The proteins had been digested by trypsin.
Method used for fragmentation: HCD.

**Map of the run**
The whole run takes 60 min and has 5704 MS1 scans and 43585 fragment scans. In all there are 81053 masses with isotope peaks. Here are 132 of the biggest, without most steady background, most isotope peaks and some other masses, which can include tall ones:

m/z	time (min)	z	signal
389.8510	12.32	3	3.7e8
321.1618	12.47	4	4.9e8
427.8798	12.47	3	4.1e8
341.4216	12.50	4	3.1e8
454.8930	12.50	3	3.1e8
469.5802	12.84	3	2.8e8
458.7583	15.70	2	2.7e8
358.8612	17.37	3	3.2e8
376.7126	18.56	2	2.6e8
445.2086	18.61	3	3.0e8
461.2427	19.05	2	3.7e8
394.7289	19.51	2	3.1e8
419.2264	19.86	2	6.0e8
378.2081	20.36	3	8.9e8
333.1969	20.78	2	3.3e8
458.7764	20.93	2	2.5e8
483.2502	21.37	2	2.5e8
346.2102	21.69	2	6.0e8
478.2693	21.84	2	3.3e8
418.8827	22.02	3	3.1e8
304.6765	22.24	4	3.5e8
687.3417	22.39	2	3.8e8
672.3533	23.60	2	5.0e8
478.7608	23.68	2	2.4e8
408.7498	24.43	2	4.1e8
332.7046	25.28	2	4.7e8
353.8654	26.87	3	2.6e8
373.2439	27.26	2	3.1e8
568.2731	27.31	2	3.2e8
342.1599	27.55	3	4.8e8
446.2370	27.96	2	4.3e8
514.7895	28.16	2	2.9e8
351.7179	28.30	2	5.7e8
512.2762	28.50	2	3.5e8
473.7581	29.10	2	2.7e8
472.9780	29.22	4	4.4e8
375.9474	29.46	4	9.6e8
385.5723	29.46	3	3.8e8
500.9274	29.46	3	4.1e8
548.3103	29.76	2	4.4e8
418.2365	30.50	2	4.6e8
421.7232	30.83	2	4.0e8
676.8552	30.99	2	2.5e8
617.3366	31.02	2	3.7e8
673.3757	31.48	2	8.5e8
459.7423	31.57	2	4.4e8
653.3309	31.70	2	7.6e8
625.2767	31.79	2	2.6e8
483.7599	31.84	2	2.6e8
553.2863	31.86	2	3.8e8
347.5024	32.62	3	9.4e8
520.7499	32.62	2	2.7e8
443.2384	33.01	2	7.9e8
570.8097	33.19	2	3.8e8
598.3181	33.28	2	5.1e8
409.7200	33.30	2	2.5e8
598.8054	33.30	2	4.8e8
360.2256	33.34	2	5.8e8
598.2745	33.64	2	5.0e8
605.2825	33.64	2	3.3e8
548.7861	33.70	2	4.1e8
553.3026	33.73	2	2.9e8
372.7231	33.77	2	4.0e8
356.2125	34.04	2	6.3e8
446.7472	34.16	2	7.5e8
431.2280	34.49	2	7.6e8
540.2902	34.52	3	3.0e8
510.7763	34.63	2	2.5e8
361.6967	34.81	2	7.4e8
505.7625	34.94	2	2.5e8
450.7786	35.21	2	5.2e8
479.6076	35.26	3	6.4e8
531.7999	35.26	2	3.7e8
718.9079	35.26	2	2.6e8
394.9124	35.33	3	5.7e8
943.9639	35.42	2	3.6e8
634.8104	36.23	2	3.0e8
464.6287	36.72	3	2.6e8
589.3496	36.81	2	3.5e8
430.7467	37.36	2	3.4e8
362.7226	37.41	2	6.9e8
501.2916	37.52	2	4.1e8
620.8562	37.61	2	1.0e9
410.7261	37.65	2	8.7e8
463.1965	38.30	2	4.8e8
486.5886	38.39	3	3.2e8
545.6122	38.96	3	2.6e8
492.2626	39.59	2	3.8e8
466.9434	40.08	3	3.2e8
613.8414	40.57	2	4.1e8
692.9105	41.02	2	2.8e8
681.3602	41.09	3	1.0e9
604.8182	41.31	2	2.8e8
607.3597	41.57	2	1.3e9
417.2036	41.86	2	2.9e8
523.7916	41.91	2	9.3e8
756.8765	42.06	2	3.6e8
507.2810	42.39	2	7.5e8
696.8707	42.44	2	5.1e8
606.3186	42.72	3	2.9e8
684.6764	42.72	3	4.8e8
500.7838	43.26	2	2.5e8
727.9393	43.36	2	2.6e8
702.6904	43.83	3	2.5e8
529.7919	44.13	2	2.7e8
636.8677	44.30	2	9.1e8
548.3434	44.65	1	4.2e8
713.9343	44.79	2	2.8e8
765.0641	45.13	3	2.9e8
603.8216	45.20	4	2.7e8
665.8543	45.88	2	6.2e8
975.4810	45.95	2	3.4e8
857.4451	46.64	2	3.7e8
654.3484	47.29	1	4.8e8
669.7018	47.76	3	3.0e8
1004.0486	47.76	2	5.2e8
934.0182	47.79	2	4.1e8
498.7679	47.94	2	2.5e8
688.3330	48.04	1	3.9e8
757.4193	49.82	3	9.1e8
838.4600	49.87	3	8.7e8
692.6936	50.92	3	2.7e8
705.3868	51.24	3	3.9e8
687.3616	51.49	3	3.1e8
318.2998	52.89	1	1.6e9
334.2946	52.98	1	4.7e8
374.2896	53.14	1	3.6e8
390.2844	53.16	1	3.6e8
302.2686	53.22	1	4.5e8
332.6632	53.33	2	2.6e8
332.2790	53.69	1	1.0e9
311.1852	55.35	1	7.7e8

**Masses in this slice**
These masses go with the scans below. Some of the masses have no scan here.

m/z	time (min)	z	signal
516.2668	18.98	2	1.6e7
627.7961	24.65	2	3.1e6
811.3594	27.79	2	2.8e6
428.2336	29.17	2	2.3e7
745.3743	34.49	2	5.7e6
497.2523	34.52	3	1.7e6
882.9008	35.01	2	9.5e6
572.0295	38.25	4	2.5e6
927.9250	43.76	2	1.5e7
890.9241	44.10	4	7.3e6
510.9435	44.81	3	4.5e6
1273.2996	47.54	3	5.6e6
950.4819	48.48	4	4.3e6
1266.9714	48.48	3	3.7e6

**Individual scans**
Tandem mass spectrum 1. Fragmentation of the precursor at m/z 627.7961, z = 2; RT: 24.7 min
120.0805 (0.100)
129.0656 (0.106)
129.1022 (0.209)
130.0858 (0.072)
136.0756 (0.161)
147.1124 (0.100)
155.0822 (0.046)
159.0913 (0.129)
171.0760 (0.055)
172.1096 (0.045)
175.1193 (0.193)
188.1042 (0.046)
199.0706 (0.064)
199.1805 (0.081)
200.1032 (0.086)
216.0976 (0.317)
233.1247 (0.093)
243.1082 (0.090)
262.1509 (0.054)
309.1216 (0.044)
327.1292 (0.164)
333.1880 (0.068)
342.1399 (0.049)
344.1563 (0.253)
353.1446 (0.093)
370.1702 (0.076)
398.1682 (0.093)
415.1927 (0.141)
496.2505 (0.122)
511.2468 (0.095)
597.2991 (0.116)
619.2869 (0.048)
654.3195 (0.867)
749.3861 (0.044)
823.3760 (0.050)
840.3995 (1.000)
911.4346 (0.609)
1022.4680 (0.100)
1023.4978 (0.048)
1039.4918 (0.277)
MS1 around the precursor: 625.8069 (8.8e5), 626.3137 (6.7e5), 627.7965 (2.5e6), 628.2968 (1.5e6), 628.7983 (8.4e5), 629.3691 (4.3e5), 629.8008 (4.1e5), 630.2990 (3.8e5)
Match: TNQAWGTYASR
Reliability: 0.99
Lower-ranked matches: none
Matched peaks:
* 136.08 = Y immonium
* 159.09 = W immonium
* 172.11 = internal-QA-CO
* 175.12 = y1
* 188.10 = a2
* 199.07 = b2-NH3
* 200.10 = internal-QA
* 216.10 = b2
* 243.11 = internal-NQ
* 262.15 = y2
* 327.13 = b3-NH3
* 333.19 = y3
* 344.16 = b3
* 398.17 = b4-NH3
* 415.19 = b4
* 496.25 = y4
* 511.25 = y9-H2O^2
* 597.30 = y5
* 619.29 = precursor-NH3^2
* 654.32 = y6
* 823.38 = y7-NH3
* 840.40 = y7
* 911.43 = y8
* 1022.47 = y9-NH3
* 1039.49 = y9

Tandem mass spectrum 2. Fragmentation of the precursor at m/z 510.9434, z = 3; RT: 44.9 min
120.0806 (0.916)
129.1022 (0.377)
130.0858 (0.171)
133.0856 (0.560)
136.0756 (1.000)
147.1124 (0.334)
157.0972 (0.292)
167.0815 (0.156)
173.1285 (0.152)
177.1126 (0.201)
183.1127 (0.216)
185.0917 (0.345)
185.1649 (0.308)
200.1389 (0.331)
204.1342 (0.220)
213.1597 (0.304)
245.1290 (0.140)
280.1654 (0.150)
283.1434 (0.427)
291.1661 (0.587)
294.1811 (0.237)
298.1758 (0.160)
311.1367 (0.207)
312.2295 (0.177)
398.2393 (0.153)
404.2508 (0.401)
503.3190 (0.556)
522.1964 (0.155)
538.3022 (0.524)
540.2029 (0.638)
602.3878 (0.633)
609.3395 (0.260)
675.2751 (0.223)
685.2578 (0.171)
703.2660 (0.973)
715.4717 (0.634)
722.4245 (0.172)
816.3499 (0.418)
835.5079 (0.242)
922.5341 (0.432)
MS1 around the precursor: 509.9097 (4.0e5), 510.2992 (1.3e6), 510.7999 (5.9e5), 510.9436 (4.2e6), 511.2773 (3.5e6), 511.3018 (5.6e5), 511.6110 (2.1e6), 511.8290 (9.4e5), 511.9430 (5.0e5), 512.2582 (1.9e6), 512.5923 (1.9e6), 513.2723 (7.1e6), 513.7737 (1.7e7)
Match: HTDADYILVVLSGK
Reliability: 0.99
Lower-ranked matches: none
Matched peaks:
* 129.10 = y1-H2O
* 130.09 = y1-NH3
* 136.08 = Y immonium
* 147.11 = y1
* 185.16 = internal-LV-CO
* 204.13 = y2
* 213.16 = internal-LV
* 291.17 = y3
* 312.23 = internal-LVV
* 404.25 = y4
* 503.32 = y5
* 522.20 = b5-H2O
* 540.20 = b5
* 602.39 = y6
* 675.28 = a6
* 685.26 = b6-H2O
* 703.27 = b6
* 715.47 = y7
* 816.35 = b7

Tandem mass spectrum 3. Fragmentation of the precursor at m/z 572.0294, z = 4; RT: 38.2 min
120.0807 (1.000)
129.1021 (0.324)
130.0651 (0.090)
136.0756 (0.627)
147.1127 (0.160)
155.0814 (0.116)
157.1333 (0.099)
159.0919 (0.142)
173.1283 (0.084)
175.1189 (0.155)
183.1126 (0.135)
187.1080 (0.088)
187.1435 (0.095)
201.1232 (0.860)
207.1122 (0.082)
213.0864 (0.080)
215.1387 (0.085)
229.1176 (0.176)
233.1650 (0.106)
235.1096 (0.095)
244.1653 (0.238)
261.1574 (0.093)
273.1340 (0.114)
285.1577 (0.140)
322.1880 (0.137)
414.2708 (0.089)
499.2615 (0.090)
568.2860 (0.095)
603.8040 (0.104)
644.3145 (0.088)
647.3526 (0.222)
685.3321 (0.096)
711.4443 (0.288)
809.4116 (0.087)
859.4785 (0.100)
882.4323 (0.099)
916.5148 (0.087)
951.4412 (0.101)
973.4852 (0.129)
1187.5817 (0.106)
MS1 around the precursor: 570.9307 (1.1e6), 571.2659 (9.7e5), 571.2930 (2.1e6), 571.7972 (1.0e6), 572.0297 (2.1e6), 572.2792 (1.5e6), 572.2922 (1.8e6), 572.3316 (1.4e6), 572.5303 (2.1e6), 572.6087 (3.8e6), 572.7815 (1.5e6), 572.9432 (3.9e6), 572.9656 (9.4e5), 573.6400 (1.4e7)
Match: EVFPDTQVYAALGNHDFHPK
Reliability: 0.90
Lower-ranked matches: none
Matched peaks:
* 120.08 = F immonium
* 129.10 = y1-H2O
* 136.08 = Y immonium
* 147.11 = y1
* 201.12 = a2
* 207.11 = internal-YA-CO
* 213.09 = internal-PD
* 229.12 = b2
* 235.11 = internal-YA
* 244.17 = y2
* 285.16 = internal-LGN
* 568.29 = y10^2
* 603.80 = y11^2
* 685.33 = y12^2
* 951.44 = y8

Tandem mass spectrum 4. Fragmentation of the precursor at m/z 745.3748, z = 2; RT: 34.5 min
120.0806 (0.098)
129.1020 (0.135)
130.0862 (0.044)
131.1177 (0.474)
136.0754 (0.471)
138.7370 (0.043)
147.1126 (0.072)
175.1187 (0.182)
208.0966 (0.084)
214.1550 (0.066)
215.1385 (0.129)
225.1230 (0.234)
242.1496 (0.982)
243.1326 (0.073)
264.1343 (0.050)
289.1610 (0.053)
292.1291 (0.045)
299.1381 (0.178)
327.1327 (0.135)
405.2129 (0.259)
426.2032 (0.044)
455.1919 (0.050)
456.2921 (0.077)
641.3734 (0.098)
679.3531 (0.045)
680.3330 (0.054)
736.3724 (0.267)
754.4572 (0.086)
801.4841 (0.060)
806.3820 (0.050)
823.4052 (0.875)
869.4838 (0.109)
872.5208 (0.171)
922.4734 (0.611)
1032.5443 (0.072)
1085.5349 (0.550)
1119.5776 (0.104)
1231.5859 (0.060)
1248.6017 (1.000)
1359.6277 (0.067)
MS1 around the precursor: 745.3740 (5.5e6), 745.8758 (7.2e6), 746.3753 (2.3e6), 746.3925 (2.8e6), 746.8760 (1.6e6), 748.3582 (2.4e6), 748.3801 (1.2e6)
Match: LQYYVSGNYLNR
Reliability: 0.99
Lower-ranked matches: none
Matched peaks:
* 136.08 = Y immonium
* 175.12 = y1
* 214.16 = a2
* 225.12 = b2-NH3
* 242.15 = b2
* 264.13 = internal-QY-CO
* 289.16 = y2
* 292.13 = internal-QY
* 299.14 = internal-YY-CO
* 327.13 = internal-YY
* 405.21 = b3
* 426.20 = internal-YYV
* 455.19 = internal-QYY
* 679.35 = y5
* 736.37 = y6
* 806.38 = y7-NH3
* 823.41 = y7
* 922.47 = y8
* 1085.53 = y9
* 1248.60 = y10
* 1359.63 = y11-NH3

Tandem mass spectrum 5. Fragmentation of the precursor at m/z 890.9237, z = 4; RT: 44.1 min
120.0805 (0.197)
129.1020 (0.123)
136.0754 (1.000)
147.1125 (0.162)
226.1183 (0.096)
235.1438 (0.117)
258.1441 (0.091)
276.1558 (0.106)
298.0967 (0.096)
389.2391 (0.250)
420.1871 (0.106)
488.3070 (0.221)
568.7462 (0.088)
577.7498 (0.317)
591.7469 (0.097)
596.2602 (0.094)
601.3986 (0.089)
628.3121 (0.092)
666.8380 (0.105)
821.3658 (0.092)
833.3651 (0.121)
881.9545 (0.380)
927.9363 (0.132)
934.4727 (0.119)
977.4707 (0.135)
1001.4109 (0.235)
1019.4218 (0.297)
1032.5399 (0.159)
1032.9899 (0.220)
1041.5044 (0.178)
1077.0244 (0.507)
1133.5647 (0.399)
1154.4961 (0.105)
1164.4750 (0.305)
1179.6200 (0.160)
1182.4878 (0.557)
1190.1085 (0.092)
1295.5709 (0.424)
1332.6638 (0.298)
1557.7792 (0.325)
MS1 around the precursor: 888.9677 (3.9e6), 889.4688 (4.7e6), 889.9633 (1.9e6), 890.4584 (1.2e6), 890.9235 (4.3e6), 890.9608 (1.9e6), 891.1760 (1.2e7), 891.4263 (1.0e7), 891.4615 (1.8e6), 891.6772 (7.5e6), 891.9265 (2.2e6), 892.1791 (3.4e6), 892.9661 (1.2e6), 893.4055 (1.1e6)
Match: VYDLHGSC[Carbamidomethyl]SYILAQVC[Carbamidomethyl]HPQPGDEDFAIVLEK
Reliability: 0.99
Lower-ranked matches: none
Matched peaks:
* 120.08 = F immonium
* 129.10 = y1-H2O
* 136.08 = Y immonium
* 147.11 = y1
* 226.12 = internal-PQ
* 235.14 = a2
* 258.14 = y2-H2O
* 276.16 = y2
* 298.10 = internal-C[Carbamidomethyl]H
* 389.24 = y3
* 488.31 = y4
* 591.75 = b10^2
* 601.40 = y5
* 628.31 = b5
* 666.84 = y12^2
* 927.94 = y16^2
* 977.47 = y17^2
* 1001.41 = b9-H2O
* 1019.42 = b9
* 1032.99 = y18-NH3^2
* 1041.50 = y18^2
* 1077.02 = y19^2
* 1133.56 = y20^2
* 1154.50 = a10
* 1164.48 = b10-H2O
* 1182.49 = b10
* 1190.11 = y21^2
* 1295.57 = b11
* 1332.66 = y12
* 1557.78 = y14

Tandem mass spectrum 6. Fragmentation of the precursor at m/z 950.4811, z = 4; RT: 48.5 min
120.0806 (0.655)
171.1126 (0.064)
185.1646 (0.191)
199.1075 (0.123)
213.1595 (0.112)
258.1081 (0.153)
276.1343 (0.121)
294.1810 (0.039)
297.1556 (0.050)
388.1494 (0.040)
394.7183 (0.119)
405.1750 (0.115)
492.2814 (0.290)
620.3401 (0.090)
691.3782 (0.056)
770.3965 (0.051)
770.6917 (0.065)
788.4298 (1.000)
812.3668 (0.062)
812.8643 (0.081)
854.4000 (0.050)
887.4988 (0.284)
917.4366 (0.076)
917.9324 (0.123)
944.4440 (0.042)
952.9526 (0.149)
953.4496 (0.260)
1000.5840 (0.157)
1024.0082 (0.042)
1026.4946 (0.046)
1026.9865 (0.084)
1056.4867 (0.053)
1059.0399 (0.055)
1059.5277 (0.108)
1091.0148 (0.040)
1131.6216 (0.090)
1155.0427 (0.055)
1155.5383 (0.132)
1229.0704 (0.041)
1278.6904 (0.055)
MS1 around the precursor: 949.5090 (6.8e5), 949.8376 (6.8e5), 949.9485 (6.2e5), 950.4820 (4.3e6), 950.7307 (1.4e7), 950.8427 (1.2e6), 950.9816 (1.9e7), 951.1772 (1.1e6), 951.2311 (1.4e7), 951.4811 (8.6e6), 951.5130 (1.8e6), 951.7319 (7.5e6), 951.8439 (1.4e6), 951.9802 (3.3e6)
Match: VLPTPMMNIINGGSHSDAPIAFQEFMIVPAGAPTFK
Reliability: 0.90
Lower-ranked matches: none
Matched peaks:
* 120.08 = F immonium
* 171.11 = internal-PT-CO
* 185.16 = a2
* 199.11 = internal-PT
* 213.16 = b2
* 258.11 = internal-QE
* 276.13 = internal-FQ
* 294.18 = y2
* 297.16 = internal-PAGA
* 394.72 = y8^2
* 405.18 = internal-FQE
* 492.28 = y4
* 620.34 = y6
* 691.38 = y7
* 770.40 = b7
* 788.43 = y8
* 887.50 = y9
* 1000.58 = y10
* 1131.62 = y11
* 1278.69 = y12

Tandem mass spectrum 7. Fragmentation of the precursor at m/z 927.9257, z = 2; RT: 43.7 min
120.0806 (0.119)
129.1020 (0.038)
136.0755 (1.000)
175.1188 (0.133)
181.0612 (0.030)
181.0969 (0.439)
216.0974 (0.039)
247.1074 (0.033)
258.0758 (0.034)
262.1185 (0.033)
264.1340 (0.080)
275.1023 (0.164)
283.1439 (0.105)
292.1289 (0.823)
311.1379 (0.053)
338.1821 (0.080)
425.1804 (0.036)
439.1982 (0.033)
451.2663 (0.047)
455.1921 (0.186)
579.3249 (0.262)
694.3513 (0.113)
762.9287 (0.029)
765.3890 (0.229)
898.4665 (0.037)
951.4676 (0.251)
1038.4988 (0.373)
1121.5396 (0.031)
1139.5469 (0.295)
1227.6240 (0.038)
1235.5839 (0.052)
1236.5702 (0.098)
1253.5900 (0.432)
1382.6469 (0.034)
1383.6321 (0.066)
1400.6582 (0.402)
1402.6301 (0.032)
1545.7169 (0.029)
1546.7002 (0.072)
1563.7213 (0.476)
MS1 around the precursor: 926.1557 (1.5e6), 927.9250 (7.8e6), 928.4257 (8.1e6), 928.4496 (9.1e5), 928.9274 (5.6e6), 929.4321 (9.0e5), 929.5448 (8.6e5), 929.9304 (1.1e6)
Match: YQYFNTSWADQLYR
Reliability: 0.99
Lower-ranked matches: none
Matched peaks:
* 120.08 = F immonium
* 136.08 = Y immonium
* 175.12 = y1
* 216.10 = internal-NT
* 262.12 = internal-FN
* 264.13 = a2
* 275.10 = b2-NH3
* 283.14 = internal-YF-CO
* 292.13 = b2
* 311.14 = internal-YF
* 338.18 = y2
* 425.18 = internal-YFN
* 439.20 = internal-QYF
* 451.27 = y3
* 455.19 = b3
* 579.32 = y4
* 694.35 = y5
* 765.39 = y6
* 951.47 = y7
* 1038.50 = y8
* 1121.54 = y9-H2O
* 1139.55 = y9
* 1235.58 = y10-H2O
* 1236.57 = y10-NH3
* 1253.59 = y10
* 1382.65 = y11-H2O
* 1383.63 = y11-NH3
* 1400.66 = y11
* 1545.72 = y12-H2O
* 1546.70 = y12-NH3
* 1563.72 = y12

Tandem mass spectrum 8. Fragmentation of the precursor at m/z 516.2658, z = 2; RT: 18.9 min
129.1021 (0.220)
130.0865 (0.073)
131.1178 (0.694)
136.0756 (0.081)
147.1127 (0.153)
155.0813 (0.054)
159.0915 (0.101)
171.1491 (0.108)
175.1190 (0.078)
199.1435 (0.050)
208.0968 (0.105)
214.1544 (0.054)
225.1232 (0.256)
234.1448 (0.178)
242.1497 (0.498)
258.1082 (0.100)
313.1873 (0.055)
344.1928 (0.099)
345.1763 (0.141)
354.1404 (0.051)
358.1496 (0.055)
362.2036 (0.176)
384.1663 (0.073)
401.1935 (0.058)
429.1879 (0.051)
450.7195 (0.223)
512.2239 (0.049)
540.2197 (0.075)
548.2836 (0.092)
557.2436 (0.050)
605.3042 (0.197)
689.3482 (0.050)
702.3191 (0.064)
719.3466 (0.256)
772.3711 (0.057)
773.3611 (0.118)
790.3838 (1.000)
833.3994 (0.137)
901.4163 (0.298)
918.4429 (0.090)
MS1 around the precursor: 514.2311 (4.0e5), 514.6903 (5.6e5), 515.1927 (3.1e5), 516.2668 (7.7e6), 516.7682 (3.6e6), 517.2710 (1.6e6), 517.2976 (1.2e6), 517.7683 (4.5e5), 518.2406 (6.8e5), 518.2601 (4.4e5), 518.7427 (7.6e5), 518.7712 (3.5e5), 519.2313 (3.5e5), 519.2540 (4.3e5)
Match: LQANGWQSK
Reliability: 0.99
Lower-ranked matches: none
Matched peaks:
* 129.10 = y1-H2O
* 130.09 = y1-NH3
* 147.11 = y1
* 159.09 = W immonium
* 214.15 = a2
* 225.12 = b2-NH3
* 234.14 = y2
* 242.15 = b2
* 313.19 = b3
* 344.19 = y3-H2O
* 345.18 = y3-NH3
* 358.15 = internal-NGW
* 362.20 = y3
* 429.19 = internal-ANGW
* 450.72 = y8-H2O^2
* 548.28 = y4
* 605.30 = y5
* 702.32 = y6-NH3
* 719.35 = y6
* 772.37 = y7-H2O
* 773.36 = y7-NH3
* 790.38 = y7
* 901.42 = y8-NH3
* 918.44 = y8

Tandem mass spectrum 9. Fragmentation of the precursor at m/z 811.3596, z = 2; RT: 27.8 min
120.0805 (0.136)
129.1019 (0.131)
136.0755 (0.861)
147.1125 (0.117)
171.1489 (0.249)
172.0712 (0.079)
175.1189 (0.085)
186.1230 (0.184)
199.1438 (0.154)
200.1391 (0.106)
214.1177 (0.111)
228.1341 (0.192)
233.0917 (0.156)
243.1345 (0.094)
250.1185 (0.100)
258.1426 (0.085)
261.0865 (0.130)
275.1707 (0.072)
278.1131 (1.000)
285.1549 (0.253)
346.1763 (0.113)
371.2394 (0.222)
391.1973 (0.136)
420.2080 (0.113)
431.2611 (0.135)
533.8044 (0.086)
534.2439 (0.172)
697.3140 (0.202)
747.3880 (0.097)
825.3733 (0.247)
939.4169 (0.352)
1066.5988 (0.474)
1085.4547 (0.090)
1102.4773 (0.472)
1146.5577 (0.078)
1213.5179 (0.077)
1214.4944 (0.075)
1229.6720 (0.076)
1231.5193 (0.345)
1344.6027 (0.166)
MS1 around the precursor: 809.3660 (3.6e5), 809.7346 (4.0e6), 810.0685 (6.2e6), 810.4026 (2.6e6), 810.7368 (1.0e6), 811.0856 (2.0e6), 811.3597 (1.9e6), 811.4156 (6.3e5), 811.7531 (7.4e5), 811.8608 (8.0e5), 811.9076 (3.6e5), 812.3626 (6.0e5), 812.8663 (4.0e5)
Match: YNIEYNGAYNGSEK
Reliability: 0.99
Lower-ranked matches: none
Matched peaks:
* 129.10 = y1-H2O
* 136.08 = Y immonium
* 147.11 = y1
* 172.07 = internal-NG
* 200.14 = internal-NI-CO
* 228.13 = internal-NI
* 243.13 = internal-IE
* 250.12 = a2
* 258.14 = y2-H2O
* 261.09 = b2-NH3
* 278.11 = b2
* 391.20 = b3
* 420.21 = y4
* 697.31 = y6
* 825.37 = y8
* 939.42 = y9
* 1085.45 = y10-NH3
* 1102.48 = y10
* 1213.52 = y11-H2O
* 1214.49 = y11-NH3
* 1231.52 = y11
* 1344.60 = y12

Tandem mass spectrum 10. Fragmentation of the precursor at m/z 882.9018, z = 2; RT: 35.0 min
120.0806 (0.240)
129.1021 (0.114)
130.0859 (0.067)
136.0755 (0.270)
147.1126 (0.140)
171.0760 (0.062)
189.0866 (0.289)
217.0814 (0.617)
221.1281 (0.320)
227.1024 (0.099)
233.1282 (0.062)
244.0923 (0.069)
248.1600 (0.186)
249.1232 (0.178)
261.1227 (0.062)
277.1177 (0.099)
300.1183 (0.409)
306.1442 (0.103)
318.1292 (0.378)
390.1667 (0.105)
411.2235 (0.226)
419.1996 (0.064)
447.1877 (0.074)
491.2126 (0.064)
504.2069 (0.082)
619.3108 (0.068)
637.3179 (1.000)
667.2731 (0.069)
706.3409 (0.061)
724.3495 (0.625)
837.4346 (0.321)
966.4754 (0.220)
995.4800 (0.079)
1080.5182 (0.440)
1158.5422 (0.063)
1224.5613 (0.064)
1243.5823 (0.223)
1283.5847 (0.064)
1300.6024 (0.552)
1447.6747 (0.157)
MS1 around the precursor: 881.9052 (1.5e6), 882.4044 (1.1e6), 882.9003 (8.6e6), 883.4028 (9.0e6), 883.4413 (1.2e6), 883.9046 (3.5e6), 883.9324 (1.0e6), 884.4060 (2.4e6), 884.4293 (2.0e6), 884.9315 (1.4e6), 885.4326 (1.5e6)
Match: SETFGYNELSPEYTK
Reliability: 0.99
Lower-ranked matches: none
Matched peaks:
* 120.08 = F immonium
* 129.10 = y1-H2O
* 130.09 = y1-NH3
* 136.08 = Y immonium
* 147.11 = y1
* 189.09 = a2
* 217.08 = b2
* 221.13 = internal-TF-CO
* 227.10 = internal-PE
* 244.09 = internal-NE
* 248.16 = y2
* 249.12 = internal-TF
* 300.12 = b3-H2O
* 306.14 = internal-TFG
* 318.13 = b3
* 390.17 = internal-PEY
* 411.22 = y3
* 447.19 = b4-H2O
* 491.21 = internal-PEYT
* 504.21 = b5-H2O
* 619.31 = y5-H2O
* 637.32 = y5
* 667.27 = b6-H2O
* 706.34 = y6-H2O
* 724.35 = y6
* 837.43 = y7
* 966.48 = y8
* 1080.52 = y9
* 1243.58 = y10
* 1283.58 = y11-NH3
* 1300.60 = y11
* 1447.67 = y12

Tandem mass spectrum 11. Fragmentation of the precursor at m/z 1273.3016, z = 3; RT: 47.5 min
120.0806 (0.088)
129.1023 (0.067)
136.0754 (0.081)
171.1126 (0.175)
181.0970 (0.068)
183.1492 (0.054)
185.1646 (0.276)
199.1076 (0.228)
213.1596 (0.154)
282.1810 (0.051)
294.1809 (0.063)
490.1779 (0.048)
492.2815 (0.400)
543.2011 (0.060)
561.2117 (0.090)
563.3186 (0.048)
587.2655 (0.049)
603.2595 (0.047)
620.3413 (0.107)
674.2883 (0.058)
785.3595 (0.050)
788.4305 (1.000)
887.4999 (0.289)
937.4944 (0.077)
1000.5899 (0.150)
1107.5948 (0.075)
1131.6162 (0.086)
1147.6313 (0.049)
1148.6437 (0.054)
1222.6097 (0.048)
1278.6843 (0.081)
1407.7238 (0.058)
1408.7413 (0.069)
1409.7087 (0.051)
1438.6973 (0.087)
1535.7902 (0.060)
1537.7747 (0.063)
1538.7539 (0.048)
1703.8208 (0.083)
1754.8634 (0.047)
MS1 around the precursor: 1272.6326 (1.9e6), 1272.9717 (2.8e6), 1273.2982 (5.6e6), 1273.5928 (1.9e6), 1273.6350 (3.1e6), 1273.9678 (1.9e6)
Match: VLPTPM[Oxidation]MNIIN[Deamidated]GGSHSDAPIAFQEFMIVPAGAPTFK with an M+2 precursor
Reliability: 0.65
Lower-ranked matches: VLPTPM[Oxidation]MN[Deamidated]IINGGSHSDAPIAFQEFMIVPAGAPTFK with an M+2 precursor (0.15); other (0.20)
Matched peaks (top candidate):
* 120.08 = F immonium
* 129.10 = y1-H2O
* 171.11 = internal-PT-CO
* 181.10 = internal-PT-H2O
* 185.16 = a2
* 199.11 = internal-PT
* 213.16 = b2
* 282.18 = internal-API
* 294.18 = y2
* 490.18 = internal-PM[Oxidation]MN
* 492.28 = y4
* 563.32 = y5
* 603.26 = internal-PM[Oxidation]MNI
* 620.34 = y6
* 788.43 = y8
* 887.50 = y9
* 1000.59 = y10
* 1131.62 = y11
* 1222.61 = y23-NH3^2
* 1278.68 = y12
* 1407.72 = y13
* 1535.79 = y14

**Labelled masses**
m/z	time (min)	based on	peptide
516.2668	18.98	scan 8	LQANGWQSK
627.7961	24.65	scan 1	TNQAWGTYASR
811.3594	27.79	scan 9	YNIEYNGAYNGSEK
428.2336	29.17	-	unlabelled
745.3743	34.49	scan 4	LQYYVSGNYLNR
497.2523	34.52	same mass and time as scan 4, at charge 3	LQYYVSGNYLNR
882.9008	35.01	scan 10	SETFGYNELSPEYTK
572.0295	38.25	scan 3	EVFPDTQVYAALGNHDFHPK
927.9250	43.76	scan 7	YQYFNTSWADQLYR
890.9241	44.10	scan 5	VYDLHGSC[Carbamidomethyl]SYILAQVC[Carbamidomethyl]HPQPGDEDFAIVLEK
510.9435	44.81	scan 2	HTDADYILVVLSGK
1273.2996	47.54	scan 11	VLPTPM[Oxidation]MNIIN[Deamidated]GGSHSDAPIAFQEFMIVPAGAPTFK with an M+2 precursor (uncertain)
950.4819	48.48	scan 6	VLPTPMMNIINGGSHSDAPIAFQEFMIVPAGAPTFK
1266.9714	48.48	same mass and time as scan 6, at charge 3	VLPTPMMNIINGGSHSDAPIAFQEFMIVPAGAPTFK